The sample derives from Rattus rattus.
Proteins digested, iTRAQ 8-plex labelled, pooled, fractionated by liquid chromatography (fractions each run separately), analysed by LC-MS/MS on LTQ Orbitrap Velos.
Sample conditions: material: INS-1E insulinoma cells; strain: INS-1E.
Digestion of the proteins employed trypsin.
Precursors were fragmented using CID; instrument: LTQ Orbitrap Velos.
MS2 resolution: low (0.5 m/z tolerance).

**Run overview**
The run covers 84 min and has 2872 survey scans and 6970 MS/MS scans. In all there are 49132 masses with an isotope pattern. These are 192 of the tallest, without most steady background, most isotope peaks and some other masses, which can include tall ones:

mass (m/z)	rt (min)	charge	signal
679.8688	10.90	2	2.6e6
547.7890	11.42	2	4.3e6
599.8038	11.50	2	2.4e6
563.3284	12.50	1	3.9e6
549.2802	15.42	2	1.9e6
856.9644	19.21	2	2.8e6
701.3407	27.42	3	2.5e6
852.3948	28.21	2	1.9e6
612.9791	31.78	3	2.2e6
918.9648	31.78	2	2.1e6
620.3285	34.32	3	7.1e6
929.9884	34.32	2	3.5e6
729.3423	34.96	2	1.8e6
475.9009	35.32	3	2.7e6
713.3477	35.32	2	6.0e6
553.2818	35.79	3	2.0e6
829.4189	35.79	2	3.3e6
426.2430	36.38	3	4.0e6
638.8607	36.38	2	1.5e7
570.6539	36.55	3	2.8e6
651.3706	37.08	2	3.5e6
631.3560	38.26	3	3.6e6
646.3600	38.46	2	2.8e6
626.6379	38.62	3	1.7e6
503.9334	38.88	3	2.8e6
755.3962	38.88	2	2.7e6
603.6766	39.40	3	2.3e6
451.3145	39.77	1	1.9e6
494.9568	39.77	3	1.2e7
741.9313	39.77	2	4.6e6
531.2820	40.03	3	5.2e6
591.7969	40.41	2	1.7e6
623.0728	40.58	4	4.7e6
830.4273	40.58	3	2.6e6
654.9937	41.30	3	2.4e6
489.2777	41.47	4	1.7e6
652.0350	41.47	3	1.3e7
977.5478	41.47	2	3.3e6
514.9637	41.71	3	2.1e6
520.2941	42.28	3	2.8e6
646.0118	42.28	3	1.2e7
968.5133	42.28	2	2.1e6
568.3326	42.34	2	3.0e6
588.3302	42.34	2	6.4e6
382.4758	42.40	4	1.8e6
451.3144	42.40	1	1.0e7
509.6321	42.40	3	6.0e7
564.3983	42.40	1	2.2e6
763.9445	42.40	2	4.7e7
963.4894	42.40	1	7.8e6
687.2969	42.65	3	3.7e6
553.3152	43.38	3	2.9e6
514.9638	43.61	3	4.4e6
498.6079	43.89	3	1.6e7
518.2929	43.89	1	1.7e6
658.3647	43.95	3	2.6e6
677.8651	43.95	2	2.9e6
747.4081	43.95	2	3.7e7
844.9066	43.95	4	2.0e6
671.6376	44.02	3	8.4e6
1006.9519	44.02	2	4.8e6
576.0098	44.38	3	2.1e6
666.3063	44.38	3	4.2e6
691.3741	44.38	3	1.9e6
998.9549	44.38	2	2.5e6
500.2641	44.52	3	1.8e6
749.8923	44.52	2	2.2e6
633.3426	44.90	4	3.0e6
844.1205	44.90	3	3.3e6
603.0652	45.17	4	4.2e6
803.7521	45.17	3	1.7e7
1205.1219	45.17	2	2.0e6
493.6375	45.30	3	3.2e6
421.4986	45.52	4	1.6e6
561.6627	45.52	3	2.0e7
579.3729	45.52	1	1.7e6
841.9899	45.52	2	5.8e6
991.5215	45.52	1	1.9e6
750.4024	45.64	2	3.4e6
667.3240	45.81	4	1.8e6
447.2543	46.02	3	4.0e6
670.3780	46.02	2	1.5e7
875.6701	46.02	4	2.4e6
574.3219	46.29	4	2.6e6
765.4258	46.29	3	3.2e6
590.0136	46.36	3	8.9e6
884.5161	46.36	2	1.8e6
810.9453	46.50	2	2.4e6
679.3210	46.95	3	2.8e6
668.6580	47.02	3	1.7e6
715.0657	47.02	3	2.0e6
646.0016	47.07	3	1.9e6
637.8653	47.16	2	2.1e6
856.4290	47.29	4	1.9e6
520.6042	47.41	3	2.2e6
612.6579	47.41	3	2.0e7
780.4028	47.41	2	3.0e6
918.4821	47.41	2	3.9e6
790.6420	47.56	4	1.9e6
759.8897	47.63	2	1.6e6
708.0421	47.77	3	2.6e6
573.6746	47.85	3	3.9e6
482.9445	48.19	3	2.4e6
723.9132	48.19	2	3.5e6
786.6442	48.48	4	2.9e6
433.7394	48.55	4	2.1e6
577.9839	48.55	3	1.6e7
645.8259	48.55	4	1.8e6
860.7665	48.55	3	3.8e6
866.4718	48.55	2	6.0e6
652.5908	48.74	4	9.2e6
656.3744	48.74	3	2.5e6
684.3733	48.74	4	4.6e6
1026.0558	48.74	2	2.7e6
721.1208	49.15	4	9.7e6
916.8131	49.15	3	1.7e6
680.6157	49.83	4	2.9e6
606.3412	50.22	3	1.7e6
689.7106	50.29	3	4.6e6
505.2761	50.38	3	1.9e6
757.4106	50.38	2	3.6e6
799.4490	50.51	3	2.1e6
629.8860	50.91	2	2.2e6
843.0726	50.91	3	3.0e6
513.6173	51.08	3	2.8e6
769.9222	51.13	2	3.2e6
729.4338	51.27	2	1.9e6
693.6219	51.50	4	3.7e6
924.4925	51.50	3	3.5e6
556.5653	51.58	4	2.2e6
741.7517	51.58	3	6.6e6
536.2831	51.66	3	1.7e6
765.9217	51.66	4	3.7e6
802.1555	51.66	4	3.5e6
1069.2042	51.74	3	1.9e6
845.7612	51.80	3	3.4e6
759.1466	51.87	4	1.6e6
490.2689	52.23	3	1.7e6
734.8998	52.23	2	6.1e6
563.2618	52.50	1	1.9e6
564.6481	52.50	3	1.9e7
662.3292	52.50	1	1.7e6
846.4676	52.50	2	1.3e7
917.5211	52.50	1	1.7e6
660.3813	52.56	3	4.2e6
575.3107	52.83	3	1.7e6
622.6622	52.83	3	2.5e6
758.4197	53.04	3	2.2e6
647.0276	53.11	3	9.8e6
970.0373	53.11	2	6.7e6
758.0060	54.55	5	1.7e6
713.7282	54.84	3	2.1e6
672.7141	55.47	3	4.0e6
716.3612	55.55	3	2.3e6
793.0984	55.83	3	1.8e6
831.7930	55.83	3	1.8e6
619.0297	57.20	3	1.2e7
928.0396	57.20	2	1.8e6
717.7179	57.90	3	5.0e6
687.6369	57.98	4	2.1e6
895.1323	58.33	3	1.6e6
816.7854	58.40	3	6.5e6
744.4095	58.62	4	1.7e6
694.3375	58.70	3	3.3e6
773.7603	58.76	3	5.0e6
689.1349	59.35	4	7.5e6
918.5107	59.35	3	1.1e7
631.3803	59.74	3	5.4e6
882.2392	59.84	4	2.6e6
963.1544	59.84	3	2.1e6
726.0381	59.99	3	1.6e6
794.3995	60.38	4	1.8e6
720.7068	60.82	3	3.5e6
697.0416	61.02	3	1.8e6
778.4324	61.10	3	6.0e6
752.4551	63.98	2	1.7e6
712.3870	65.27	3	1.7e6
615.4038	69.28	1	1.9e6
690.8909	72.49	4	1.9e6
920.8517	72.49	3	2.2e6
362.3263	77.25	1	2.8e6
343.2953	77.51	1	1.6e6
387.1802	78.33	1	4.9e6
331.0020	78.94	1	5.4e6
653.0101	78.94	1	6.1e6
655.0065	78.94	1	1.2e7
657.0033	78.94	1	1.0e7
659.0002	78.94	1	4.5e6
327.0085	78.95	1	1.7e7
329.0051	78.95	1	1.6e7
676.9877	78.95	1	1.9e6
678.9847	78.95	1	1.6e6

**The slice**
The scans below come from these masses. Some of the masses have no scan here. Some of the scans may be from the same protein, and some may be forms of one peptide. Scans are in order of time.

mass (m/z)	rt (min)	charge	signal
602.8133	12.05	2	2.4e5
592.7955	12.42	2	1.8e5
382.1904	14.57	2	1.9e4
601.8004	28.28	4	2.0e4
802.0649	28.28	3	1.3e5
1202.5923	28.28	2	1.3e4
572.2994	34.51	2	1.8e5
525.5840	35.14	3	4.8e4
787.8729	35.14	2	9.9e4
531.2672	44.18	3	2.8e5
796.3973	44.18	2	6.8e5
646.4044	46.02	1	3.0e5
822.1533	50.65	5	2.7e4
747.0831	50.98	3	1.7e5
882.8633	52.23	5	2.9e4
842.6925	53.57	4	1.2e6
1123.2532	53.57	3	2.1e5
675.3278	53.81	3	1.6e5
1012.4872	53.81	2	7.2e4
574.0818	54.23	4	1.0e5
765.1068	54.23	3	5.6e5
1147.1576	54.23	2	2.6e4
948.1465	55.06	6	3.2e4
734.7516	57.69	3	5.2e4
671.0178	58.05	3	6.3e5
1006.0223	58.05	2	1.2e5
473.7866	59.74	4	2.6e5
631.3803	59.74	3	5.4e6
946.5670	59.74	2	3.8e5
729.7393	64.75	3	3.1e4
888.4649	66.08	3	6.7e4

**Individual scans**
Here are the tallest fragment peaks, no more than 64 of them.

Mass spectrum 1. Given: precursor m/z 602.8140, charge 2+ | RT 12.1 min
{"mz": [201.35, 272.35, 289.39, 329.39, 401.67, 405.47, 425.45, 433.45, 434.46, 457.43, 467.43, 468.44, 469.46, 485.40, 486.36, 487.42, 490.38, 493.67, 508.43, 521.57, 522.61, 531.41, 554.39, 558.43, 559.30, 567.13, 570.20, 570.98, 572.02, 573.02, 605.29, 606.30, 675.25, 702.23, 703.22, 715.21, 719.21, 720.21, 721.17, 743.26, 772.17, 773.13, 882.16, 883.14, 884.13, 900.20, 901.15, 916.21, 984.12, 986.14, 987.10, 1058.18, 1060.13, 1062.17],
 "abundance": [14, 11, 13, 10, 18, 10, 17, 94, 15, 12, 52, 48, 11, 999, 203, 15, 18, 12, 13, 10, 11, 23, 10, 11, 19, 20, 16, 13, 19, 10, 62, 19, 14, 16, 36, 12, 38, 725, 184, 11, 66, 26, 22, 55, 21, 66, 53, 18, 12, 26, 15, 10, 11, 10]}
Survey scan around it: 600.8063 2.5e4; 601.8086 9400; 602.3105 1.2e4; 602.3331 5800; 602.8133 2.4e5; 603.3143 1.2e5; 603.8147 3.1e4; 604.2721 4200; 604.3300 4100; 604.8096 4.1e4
Peptide call: [iTRAQ8plex]-QGDDPVGGR (prob. 0.99)
Source protein: Tensin 3 (Tns3, A0A8I6A502, Rattus norvegicus)
Fragment matches: 485.40 y5, 720.21 b4, 486.36 y5 13C, 721.17 b4 13C, 433.45 b1, 772.17 y8, 605.29 b3, 703.22 b4-NH3, 773.13 y8 13C, 606.30 b3 13C, 434.46 b1 13C

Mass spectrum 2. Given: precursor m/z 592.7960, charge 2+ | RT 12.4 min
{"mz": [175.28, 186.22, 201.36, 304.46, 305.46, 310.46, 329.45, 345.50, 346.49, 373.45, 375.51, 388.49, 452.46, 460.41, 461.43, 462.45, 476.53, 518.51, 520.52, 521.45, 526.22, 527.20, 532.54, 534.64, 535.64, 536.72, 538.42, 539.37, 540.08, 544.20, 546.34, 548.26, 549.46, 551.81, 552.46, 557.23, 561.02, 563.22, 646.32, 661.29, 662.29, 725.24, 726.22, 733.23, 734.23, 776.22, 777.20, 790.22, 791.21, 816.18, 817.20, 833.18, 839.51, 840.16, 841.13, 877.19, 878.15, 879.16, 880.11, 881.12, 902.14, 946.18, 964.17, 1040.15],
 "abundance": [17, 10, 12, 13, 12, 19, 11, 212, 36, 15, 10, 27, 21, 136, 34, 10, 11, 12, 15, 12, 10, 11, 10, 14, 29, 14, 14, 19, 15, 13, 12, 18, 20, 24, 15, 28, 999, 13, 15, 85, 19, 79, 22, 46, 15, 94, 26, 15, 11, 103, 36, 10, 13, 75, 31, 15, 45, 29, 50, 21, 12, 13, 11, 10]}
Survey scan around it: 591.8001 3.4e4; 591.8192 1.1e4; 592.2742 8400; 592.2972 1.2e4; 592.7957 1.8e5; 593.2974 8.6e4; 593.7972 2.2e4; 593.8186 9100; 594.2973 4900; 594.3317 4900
Peptide call: [iTRAQ8plex]-M[Oxidation]SADDGIR (prob. 0.95)
Source protein: Beta-2-syntrophin (Sntb2, D3ZMX6, Rattus norvegicus)
Fragment matches: 345.50 y3, 460.41 y4, 725.24 b4, 733.23 y7, 461.43 y4 13C, 557.23 y5-H2O, 726.22 b4 13C, 452.46 b1, 734.23 y7 13C

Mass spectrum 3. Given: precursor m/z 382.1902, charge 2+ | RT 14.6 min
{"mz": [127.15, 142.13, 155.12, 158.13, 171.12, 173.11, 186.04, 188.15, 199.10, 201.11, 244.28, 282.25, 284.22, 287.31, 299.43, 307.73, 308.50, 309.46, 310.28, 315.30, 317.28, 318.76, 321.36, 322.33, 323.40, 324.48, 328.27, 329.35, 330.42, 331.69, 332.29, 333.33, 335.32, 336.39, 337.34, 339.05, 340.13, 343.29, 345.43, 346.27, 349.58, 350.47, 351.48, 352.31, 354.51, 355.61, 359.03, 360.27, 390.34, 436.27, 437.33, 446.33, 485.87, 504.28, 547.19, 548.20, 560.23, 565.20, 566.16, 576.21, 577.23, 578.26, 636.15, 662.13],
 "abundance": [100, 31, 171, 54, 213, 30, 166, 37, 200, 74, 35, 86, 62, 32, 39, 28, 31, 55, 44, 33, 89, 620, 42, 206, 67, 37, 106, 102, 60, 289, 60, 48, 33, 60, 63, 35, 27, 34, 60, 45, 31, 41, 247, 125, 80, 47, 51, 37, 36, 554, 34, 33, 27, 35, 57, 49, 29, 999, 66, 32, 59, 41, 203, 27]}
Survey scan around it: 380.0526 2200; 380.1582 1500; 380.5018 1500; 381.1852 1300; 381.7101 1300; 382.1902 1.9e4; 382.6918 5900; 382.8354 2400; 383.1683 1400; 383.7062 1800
Peptide call: not identified

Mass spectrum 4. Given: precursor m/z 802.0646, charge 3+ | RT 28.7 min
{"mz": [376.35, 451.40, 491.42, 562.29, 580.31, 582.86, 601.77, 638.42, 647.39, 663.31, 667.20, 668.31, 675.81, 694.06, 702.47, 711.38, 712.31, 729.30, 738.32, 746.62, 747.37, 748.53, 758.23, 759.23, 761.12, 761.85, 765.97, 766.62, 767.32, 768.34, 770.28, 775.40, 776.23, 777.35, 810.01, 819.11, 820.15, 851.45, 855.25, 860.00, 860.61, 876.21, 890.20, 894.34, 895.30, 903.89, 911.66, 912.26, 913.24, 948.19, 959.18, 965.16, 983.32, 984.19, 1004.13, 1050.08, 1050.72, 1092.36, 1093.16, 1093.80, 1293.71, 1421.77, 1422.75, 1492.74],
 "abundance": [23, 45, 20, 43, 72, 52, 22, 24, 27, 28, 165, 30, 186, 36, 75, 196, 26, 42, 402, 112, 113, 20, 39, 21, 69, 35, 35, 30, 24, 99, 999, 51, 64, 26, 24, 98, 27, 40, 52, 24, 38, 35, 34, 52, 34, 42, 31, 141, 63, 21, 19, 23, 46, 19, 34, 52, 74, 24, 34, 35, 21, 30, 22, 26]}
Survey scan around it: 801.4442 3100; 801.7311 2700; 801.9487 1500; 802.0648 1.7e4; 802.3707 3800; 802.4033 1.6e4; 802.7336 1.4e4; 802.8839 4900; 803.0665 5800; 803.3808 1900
Peptide call: [iTRAQ8plex]-ADATLNNC[Carbamidomethyl]EGAAGSTSEK[iTRAQ8plex] (prob. 0.99)
Source protein: AN1-type zinc finger protein 5 (Zfand5, B5DF11, Rattus norvegicus)
Fragment matches: 738.32 b12-H2O++ or b12-NH3++, 711.38 b11++, 675.81 b10++, 667.20 y3, 912.26 y6, 746.62 b12++, 768.34 y4, 819.11 b14++, 580.31 y2, 776.23 b5, 913.24 y6 13C, 855.25 y5, 894.34 y6-H2O, 775.40 b13++, 983.32 y7, 890.20 b6, 668.31 y3 13C, 663.31 b4, 777.35 b5 13C, 984.19 y7 13C

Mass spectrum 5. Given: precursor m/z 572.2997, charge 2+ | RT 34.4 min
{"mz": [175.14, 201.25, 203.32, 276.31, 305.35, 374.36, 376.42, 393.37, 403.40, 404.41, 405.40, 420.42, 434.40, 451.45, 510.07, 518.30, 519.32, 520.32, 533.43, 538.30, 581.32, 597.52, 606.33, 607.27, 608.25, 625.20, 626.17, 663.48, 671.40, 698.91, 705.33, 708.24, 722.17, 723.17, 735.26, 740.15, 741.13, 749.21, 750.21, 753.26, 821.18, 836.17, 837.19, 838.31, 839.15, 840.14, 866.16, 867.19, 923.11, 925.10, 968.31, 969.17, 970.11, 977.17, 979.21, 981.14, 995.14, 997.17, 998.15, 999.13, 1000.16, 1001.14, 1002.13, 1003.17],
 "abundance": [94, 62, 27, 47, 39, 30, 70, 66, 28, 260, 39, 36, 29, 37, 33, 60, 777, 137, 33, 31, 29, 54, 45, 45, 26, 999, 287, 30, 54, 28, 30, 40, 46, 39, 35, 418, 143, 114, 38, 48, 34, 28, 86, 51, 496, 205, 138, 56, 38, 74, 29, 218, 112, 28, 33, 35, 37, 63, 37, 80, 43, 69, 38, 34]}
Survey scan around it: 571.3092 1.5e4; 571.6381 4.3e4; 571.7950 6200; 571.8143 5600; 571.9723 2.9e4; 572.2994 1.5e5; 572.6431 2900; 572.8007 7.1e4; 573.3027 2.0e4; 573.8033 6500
Peptide call: [iTRAQ8plex]-VDSFTDR (prob. 0.98)
Source protein: Protein phosphatase 1E (Ppm1e, Q80Z30, Rattus norvegicus)
Fragment matches: 625.20 y5, 519.32 b2, 740.15 y6, 626.17 y5 13C, 404.41 b1, 969.17 b6, 741.13 y6 13C, 520.32 b2 13C, 970.11 b6 13C, 175.14 y1, 753.26 b4, 607.27 y5-H2O, 606.33 b3, 405.40 b1 13C, 538.30 y4

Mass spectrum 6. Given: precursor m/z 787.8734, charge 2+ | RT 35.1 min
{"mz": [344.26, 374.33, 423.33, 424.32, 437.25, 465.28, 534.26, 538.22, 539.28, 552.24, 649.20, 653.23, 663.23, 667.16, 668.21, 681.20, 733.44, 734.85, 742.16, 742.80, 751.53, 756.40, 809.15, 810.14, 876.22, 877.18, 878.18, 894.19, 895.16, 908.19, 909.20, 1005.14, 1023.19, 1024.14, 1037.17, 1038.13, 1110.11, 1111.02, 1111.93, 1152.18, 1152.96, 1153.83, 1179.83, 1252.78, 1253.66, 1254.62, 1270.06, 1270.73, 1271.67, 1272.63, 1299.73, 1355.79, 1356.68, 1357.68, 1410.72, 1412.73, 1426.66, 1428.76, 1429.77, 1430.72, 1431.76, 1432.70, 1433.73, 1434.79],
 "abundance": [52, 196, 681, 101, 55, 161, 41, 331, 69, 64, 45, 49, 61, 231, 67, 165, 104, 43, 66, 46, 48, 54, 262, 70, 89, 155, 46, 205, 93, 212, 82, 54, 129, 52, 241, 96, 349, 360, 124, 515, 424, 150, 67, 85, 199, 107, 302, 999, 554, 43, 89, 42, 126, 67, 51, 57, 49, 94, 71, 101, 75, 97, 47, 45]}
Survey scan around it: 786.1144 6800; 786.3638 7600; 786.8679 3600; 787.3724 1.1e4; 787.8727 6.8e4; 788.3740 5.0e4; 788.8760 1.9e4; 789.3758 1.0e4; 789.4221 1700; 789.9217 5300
Peptide call: [iTRAQ8plex]-C[Carbamidomethyl]SEQVEDFTR (prob. 0.99)
Source protein: C-x(9)-C motif containing 1 (Cmc1, D3ZTN2, Rattus norvegicus)
Fragment matches: 423.33 y3, 1152.18 b7, 1110.11 y9, 538.22 y4, 809.15 b4, 1037.17 b6, 667.16 y5, 908.19 b5, 894.19 y7, 681.20 b3, 465.28 b1, 877.18 y7-NH3, 1023.19 y8, 424.32 y3 13C, 1038.13 b6 13C, 895.16 y7 13C, 876.22 y7-H2O, 909.20 b5 13C, 810.14 b4 13C, 539.28 y4 13C, 668.21 y5 13C, 552.24 b2, 663.23 b3-H2O, 1005.14 y8-H2O, 1024.14 y8 13C, 653.23 a3, 878.18 y7-NH3 13C, 649.20 y5-H2O

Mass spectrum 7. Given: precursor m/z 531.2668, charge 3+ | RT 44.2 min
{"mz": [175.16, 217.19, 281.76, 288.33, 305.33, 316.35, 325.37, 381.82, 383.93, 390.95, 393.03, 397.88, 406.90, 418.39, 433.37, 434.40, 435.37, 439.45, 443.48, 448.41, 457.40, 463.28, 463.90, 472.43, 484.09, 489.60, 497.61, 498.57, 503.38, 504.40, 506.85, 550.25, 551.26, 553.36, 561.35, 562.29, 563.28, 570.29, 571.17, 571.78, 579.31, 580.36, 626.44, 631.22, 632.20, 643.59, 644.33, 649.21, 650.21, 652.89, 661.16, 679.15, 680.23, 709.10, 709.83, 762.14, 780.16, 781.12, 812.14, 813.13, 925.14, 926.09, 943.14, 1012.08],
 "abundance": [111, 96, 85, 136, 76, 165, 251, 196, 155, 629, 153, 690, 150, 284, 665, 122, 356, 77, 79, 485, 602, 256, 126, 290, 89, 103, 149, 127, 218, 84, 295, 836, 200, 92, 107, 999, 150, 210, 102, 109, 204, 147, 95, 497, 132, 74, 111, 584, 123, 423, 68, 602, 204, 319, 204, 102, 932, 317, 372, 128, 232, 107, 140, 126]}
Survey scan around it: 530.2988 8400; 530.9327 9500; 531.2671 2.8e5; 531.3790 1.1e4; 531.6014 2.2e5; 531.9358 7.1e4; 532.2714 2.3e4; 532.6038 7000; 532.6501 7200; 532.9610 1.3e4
Peptide call: [iTRAQ8plex]-QESYTEDFIR (prob. 0.99)
Source protein: Small ribosomal subunit protein uS9m (Mrps9, A6INQ7, Rattus norvegicus)
Fragment matches: 562.29 b2, 780.16 y6, 550.25 y4, 433.37 b1, 390.95 y6++, 679.15 y5, 457.40 b5++, 649.21 b3, 631.22 b3-H2O, 448.41 b5-H2O++, 652.89 b8++, 812.14 b4, 435.37 y3, 709.10 b9++, 781.12 y6 13C, 472.43 y7++, 570.29 b7-H2O++, 680.23 y5 13C, 579.31 b7++, 551.26 y4 13C, 563.28 b2 13C, 632.20 b3-H2O 13C, 813.13 b4 13C, 650.21 b3 13C, 434.40 b1 13C, 175.16 y1, 643.59 b8-H2O++, 661.16 y5-H2O

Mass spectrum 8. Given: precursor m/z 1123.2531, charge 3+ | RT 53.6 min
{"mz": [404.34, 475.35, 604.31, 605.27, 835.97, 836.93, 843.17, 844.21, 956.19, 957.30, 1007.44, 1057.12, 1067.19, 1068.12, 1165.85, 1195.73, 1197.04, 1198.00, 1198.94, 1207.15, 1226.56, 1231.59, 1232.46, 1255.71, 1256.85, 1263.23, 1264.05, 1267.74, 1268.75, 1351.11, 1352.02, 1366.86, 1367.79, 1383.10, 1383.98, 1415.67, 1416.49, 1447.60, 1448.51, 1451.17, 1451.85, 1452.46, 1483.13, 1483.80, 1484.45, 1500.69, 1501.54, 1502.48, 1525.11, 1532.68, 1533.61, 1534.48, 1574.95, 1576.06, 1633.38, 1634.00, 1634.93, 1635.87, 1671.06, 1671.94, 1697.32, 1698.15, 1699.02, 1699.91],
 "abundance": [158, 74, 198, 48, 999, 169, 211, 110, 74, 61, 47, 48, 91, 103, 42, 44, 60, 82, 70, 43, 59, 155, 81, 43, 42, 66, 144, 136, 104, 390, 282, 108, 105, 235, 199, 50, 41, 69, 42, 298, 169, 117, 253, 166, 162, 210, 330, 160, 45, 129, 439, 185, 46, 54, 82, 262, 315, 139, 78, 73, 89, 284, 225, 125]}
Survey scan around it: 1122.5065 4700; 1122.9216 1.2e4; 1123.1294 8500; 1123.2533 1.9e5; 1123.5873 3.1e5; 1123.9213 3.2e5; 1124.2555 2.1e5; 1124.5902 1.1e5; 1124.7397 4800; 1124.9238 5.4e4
Peptide call: [iTRAQ8plex]-VAEPSEASLGPRGDPM[Oxidation]VVLSVIPGAAEDQR (prob. 0.90)
Source protein: Thioredoxin domain-containing protein 15 (Txndc15, Q5BJT4, Rattus norvegicus)
Fragment matches: 835.97 b14++, 1533.61 b28++, 1483.13 y29++, 1383.10 y27++, 843.17 y8, 604.31 b3, 404.34 b1, 844.21 y8 13C, 1366.86 b25-H2O++, 1671.06 b14, 475.35 b2, 1671.94 b14 13C, 1447.60 y28++, 1263.23 b22++, 1226.56 y24++, 605.27 b3 13C, 1057.12 b18++, 1007.44 b17++, 1255.71 y12, 1256.85 y12 13C

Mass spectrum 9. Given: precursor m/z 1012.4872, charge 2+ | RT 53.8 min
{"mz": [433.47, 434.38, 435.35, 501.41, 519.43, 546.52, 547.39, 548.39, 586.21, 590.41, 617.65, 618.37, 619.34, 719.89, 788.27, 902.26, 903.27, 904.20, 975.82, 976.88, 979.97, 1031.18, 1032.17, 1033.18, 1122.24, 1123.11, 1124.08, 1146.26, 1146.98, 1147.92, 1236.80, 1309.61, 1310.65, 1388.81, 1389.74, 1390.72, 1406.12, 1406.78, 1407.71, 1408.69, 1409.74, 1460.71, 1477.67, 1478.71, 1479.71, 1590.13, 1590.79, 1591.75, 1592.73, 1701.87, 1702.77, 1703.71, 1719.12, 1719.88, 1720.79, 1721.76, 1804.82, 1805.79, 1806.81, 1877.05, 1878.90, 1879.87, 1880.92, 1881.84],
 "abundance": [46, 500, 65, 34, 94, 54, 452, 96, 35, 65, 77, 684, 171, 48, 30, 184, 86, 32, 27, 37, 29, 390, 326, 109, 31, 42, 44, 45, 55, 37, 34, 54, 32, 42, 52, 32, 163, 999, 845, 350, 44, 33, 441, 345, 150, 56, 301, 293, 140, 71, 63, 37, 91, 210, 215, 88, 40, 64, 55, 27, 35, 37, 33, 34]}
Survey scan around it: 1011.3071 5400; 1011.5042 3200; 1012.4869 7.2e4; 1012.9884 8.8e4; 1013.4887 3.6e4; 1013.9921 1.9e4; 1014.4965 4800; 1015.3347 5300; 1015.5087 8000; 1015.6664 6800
Peptide call: [iTRAQ8plex]-ELAPYDENW[Oxidation]FYTR (prob. 0.90)
Source protein: Small ribosomal subunit protein eS19 (Rps19, P17074, Rattus norvegicus)
Fragment matches: 1406.78 y10, 1407.71 y10 13C, 618.37 b3, 434.38 b1, 547.39 b2, 1477.67 y11, 1031.18 y7, 1478.71 y11 13C, 1032.17 y7 13C, 1590.79 y12, 1591.75 y12 13C, 902.26 y6, 619.34 b3 13C, 548.39 b2 13C, 519.43 a2, 903.27 y6 13C, 435.35 b1 13C, 590.41 a3, 1309.61 y9, 1389.74 y10-NH3, 1388.81 y10-H2O, 586.21 y4, 1236.80 b8, 1460.71 y11-NH3, 1310.65 y9 13C, 1390.72 y10-NH3 13C, 788.27 y5

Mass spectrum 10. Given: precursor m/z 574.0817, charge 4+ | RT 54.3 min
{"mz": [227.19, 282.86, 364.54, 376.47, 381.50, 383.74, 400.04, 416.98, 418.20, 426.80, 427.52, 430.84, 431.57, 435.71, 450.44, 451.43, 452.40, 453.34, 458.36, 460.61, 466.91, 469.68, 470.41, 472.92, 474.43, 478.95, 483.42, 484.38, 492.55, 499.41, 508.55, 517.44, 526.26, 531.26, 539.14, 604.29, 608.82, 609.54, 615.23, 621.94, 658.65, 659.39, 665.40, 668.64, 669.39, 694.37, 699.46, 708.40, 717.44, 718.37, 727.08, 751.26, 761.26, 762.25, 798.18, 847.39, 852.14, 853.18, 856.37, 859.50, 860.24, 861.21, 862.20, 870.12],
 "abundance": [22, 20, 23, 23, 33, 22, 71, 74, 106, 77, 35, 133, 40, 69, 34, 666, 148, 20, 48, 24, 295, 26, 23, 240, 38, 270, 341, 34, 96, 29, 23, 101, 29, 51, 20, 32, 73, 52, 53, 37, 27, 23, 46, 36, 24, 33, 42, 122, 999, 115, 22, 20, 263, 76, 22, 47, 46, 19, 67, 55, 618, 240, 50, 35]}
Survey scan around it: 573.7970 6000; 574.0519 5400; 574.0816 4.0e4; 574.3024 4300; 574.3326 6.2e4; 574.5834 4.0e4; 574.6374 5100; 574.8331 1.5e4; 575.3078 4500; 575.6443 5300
Peptide call: [iTRAQ8plex]-ILDDVPEGVSPTTTLK[iTRAQ8plex] (prob. 0.99)
Source protein: Protein RRP5 homolog (Pdcd11, D3ZNI3, Rattus norvegicus)
Fragment matches: 717.44 y11++, 451.43 y1, 860.24 b5, 761.26 b4, 861.21 b5 13C, 452.40 y1 13C, 430.84 b5++, 708.40 y11-H2O++, 418.20 b1, 762.25 b4 13C, 531.26 b2, 604.29 y9++

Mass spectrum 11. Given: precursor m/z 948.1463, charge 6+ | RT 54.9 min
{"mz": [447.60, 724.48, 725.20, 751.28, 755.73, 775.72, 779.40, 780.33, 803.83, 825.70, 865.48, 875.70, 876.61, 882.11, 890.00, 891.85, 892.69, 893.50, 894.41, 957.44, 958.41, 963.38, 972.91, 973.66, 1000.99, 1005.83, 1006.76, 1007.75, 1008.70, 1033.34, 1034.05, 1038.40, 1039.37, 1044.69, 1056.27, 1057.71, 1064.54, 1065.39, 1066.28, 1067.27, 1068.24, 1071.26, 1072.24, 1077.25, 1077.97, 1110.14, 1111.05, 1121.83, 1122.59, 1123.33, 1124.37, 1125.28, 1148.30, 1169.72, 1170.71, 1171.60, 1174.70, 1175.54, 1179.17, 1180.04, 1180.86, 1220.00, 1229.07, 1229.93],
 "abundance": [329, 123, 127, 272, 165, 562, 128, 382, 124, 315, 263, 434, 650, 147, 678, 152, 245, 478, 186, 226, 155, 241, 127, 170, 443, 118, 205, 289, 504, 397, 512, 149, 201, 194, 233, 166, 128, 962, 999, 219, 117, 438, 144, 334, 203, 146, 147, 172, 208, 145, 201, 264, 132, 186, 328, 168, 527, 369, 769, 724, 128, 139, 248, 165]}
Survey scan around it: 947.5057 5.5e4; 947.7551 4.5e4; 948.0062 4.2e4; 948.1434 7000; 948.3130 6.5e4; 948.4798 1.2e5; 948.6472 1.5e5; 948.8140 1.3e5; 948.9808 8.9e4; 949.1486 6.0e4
Peptide call: no confident match

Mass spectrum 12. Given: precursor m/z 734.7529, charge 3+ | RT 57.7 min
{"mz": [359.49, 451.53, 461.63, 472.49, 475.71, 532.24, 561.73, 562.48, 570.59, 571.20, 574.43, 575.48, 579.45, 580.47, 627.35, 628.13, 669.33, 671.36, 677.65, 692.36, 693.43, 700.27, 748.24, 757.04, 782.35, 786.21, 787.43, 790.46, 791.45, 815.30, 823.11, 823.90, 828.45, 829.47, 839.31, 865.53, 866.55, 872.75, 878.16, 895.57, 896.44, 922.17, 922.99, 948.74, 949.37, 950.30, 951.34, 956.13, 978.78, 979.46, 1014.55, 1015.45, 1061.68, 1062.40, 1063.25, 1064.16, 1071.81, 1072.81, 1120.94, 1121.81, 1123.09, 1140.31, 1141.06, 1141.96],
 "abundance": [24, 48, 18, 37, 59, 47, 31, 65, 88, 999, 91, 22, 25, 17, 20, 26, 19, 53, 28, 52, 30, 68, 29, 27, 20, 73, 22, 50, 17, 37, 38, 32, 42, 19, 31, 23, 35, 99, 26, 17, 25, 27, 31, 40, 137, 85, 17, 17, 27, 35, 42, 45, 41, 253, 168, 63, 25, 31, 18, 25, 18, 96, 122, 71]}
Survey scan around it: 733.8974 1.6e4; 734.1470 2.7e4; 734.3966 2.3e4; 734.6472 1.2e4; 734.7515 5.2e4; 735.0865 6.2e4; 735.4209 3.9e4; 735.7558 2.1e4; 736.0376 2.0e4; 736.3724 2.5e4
Peptide call: [iTRAQ8plex]-LGVPDYIPSQQDILLAR (prob. 0.99)
Source protein: Guanine nucleotide-binding protein subunit alpha-13 (Gna13, Q6Q7Y5, Rattus norvegicus)
Fragment matches: 1062.40 b7, 1063.25 b7 13C, 949.37 b6, 1140.31 y10, 574.43 b3, 570.59 y10++, 950.30 b6 13C, 786.21 b5, 671.36 b4, 828.45 y7, 575.48 b3 13C, 829.47 y7 13C

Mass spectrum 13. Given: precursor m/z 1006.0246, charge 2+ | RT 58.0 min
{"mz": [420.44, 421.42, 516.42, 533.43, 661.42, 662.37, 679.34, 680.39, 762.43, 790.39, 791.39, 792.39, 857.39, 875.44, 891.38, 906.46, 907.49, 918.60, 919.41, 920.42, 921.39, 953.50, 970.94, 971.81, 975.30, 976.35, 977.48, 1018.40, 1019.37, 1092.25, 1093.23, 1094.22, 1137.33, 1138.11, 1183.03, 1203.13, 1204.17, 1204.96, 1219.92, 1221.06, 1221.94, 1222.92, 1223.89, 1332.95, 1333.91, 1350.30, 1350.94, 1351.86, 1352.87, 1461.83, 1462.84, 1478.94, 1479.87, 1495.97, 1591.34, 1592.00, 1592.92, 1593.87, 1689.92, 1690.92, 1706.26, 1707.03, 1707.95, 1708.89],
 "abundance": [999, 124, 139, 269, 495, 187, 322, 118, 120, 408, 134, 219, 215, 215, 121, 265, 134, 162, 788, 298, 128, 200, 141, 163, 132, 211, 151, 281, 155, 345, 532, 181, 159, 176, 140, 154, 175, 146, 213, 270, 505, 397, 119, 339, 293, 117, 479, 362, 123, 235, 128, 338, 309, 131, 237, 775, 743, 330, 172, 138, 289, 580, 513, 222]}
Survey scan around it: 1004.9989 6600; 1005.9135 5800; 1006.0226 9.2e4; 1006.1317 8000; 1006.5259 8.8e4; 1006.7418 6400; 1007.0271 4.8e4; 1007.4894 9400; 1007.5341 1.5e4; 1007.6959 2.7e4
Peptide call: [iTRAQ8plex]-DLQEEVSNLYNNIR (prob. 0.99)
Source protein: E3 UFM1-protein ligase 1 (Ufl1, B2GV24, Rattus norvegicus)
Fragment matches: 420.44 b1, 919.41 b5, 1592.00 y13, 1592.92 y13 13C, 1221.94 y10, 661.42 b3, 1350.94 y11, 790.39 b4, 1222.92 y10 13C, 1351.86 y11 13C, 1332.95 b9, 1478.94 y12, 679.34 y5, 1479.87 y12 13C, 920.42 b5 13C, 1333.91 b9 13C, 1018.40 b6, 533.43 b2, 906.46 y7, 1461.83 y12-NH3, 792.39 y6, 1219.92 b8, 662.37 b3 13C, 1019.37 b6 13C, 516.42 y4, 907.49 y7 13C, 791.39 b4 13C, 1495.97 b10, 1462.84 y12-NH3 13C, 421.42 b1 13C, 762.43 a4, 680.39 y5 13C

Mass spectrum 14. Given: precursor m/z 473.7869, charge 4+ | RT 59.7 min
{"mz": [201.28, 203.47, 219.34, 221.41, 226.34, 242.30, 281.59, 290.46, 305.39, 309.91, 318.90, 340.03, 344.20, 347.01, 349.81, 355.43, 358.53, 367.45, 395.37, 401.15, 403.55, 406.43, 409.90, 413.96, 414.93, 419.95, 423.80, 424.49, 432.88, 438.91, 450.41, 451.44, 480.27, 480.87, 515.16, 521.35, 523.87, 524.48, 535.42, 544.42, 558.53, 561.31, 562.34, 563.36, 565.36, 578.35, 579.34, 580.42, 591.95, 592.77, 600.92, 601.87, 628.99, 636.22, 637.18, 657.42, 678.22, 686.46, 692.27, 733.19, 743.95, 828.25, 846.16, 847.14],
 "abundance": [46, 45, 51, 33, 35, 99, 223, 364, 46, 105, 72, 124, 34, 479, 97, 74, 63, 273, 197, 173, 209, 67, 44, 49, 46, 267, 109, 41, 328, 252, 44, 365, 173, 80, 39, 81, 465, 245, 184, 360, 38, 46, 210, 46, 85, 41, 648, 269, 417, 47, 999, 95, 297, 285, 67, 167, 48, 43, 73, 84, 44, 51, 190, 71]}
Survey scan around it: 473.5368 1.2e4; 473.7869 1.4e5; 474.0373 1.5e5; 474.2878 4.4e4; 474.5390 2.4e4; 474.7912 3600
Peptide call: [iTRAQ8plex]-TDDPLLQLLQK[iTRAQ8plex] (prob. 0.99)
Source protein: m7GpppX diphosphatase (Dcps, Q8K4F7, Rattus norvegicus)
Fragment matches: 600.92 b8++, 579.34 y2, 347.01 y3++, 523.87 y6++, 591.95 b8-H2O++, 451.44 y1, 290.46 y2++, 544.42 b7++, 628.99 y8++, 636.22 b3, 562.34 y2-NH3, 535.42 b7-H2O++, 480.27 b6++, 657.42 b9++, 423.80 b5++, 733.19 b4, 521.35 b2, 692.27 y3, 637.18 b3 13C, 561.31 y2-H2O, 563.36 y2-NH3 13C, 743.95 y10++, 686.46 y9++

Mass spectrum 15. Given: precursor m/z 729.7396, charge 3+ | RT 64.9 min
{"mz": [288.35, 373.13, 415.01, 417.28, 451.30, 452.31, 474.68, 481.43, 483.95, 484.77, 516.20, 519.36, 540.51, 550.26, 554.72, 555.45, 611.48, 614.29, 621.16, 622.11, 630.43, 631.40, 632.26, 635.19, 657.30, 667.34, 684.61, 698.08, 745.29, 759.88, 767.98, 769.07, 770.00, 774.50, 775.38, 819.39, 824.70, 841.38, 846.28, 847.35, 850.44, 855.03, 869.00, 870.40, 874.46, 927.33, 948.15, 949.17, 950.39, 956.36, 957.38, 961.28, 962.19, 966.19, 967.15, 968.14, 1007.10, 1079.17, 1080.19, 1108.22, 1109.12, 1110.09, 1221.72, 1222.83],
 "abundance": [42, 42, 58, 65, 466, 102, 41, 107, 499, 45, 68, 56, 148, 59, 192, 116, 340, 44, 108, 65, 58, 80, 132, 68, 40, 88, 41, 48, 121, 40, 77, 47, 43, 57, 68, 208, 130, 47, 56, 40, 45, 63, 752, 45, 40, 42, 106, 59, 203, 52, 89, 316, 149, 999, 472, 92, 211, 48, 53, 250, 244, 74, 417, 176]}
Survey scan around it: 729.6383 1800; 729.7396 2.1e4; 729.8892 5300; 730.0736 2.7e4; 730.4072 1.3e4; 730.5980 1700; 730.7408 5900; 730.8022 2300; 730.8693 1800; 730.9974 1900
Peptide call: [iTRAQ8plex]-DVLLTDFLPTM[Oxidation]AVYIR (prob. 0.99)
Source protein: Dehydrogenase/reductase SDR family member 7B (Dhrs7b, Q5RJY4, Rattus norvegicus)
Fragment matches: 966.19 y8, 869.00 b13++, 483.95 y8++, 967.15 y8 13C, 451.30 y3, 1221.72 b8, 611.48 b8++, 961.28 b6, 1108.22 b7, 1007.10 b15++, 819.39 b12++, 950.39 b14++, 554.72 b7++, 1222.83 b8 13C, 962.19 b6 13C, 540.51 y9++, 632.26 b3, 745.29 b4, 621.16 y5, 452.31 y3 13C, 550.26 y4, 846.28 b5

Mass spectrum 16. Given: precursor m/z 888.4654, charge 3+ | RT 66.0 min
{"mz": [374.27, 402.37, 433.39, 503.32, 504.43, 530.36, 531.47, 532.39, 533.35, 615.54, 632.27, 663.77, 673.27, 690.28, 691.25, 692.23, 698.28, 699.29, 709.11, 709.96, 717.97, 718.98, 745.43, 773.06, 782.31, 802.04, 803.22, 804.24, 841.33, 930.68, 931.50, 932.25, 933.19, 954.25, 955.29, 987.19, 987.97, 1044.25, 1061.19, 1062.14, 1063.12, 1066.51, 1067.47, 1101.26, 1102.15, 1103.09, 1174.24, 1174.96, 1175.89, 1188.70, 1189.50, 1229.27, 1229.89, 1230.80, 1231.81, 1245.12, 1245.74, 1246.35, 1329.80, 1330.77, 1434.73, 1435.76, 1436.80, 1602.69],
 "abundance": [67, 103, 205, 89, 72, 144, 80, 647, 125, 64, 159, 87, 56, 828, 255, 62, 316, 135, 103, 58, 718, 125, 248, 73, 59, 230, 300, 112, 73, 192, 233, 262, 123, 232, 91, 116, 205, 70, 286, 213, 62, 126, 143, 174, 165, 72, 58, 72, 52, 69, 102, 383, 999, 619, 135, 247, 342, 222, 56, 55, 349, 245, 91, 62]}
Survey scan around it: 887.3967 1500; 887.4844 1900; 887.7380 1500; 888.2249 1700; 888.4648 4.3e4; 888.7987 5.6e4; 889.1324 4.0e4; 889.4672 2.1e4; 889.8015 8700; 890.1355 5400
Peptide call: [iTRAQ8plex]-QVPPDLFQPYIEEIC[Carbamidomethyl]QNLR (prob. 0.99)
Source protein: Beta-adrenergic receptor kinase 1 (Grk2, P26817, Rattus norvegicus)
Fragment matches: 690.28 y5, 717.97 y11++, 532.39 b2, 1229.27 b8, 1434.73 y11, 698.28 a4, 803.22 y6, 1061.19 y8, 932.25 y7, 691.25 y5 13C, 745.43 b10++, 1245.12 b18++, 1435.76 y11 13C, 954.25 b6, 802.04 b11++, 1062.14 y8 13C, 987.97 b14++, 930.68 b13++, 1101.26 b7, 530.36 y4, 1067.47 b15++, 1066.51 y17++, 533.35 b2 13C, 933.19 y7 13C, 804.24 y6 13C, 402.37 y6++ or y3, 955.29 b6 13C, 663.77 b9++, 841.33 b5, 1044.25 y8-NH3, 1188.70 b17++, 1602.69 b11, 782.31 y12++, 1174.24 y9, 673.27 y5-NH3

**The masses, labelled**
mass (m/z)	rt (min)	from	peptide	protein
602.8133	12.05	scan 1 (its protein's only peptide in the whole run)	[iTRAQ8plex]-QGDDPVGGR	Tns3 (rests on one peptide)
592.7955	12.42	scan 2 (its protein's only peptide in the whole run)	[iTRAQ8plex]-M[Oxidation]SADDGIR	Sntb2 (rests on one peptide)
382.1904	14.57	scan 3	unknown	-
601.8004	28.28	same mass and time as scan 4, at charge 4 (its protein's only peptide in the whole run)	[iTRAQ8plex]-ADATLNNC[Carbamidomethyl]EGAAGSTSEK[iTRAQ8plex]	Zfand5 (rests on one peptide)
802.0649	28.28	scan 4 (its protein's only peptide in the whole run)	[iTRAQ8plex]-ADATLNNC[Carbamidomethyl]EGAAGSTSEK[iTRAQ8plex]	Zfand5 (rests on one peptide)
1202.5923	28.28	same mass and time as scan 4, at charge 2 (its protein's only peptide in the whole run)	[iTRAQ8plex]-ADATLNNC[Carbamidomethyl]EGAAGSTSEK[iTRAQ8plex]	Zfand5 (rests on one peptide)
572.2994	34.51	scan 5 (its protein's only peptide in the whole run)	[iTRAQ8plex]-VDSFTDR	Ppm1e (rests on one peptide)
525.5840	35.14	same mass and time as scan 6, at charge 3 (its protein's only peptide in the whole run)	[iTRAQ8plex]-C[Carbamidomethyl]SEQVEDFTR	Cmc1 (rests on one peptide)
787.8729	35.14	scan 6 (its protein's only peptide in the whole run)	[iTRAQ8plex]-C[Carbamidomethyl]SEQVEDFTR	Cmc1 (rests on one peptide)
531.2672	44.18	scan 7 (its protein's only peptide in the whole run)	[iTRAQ8plex]-QESYTEDFIR	Mrps9 (rests on one peptide)
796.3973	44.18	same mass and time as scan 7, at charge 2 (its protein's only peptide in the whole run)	[iTRAQ8plex]-QESYTEDFIR	Mrps9 (rests on one peptide)
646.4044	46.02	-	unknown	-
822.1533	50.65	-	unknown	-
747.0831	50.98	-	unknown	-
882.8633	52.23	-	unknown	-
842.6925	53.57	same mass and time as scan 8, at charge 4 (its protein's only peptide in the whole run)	[iTRAQ8plex]-VAEPSEASLGPRGDPM[Oxidation]VVLSVIPGAAEDQR	Txndc15 (rests on one peptide)
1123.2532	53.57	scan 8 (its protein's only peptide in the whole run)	[iTRAQ8plex]-VAEPSEASLGPRGDPM[Oxidation]VVLSVIPGAAEDQR	Txndc15 (rests on one peptide)
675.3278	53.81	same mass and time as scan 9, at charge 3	[iTRAQ8plex]-ELAPYDENW[Oxidation]FYTR	Rps19
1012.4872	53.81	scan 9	[iTRAQ8plex]-ELAPYDENW[Oxidation]FYTR	Rps19
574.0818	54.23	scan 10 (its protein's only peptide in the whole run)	[iTRAQ8plex]-ILDDVPEGVSPTTTLK[iTRAQ8plex]	Pdcd11 (rests on one peptide)
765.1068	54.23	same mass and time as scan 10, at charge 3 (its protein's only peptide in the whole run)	[iTRAQ8plex]-ILDDVPEGVSPTTTLK[iTRAQ8plex]	Pdcd11 (rests on one peptide)
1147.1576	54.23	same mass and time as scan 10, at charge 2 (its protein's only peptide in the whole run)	[iTRAQ8plex]-ILDDVPEGVSPTTTLK[iTRAQ8plex]	Pdcd11 (rests on one peptide)
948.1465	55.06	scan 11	unknown	-
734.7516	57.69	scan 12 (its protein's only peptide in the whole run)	[iTRAQ8plex]-LGVPDYIPSQQDILLAR	Gna13 (rests on one peptide)
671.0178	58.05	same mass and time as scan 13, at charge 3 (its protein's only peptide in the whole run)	[iTRAQ8plex]-DLQEEVSNLYNNIR	Ufl1 (rests on one peptide)
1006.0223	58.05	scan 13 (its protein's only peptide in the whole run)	[iTRAQ8plex]-DLQEEVSNLYNNIR	Ufl1 (rests on one peptide)
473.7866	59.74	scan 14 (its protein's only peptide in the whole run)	[iTRAQ8plex]-TDDPLLQLLQK[iTRAQ8plex]	Dcps (rests on one peptide)
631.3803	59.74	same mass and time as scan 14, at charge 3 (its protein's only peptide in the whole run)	[iTRAQ8plex]-TDDPLLQLLQK[iTRAQ8plex]	Dcps (rests on one peptide)
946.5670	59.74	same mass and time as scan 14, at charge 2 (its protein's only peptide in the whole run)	[iTRAQ8plex]-TDDPLLQLLQK[iTRAQ8plex]	Dcps (rests on one peptide)
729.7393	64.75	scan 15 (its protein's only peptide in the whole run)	[iTRAQ8plex]-DVLLTDFLPTM[Oxidation]AVYIR	Dhrs7b (rests on one peptide)
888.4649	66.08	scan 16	[iTRAQ8plex]-QVPPDLFQPYIEEIC[Carbamidomethyl]QNLR	Grk2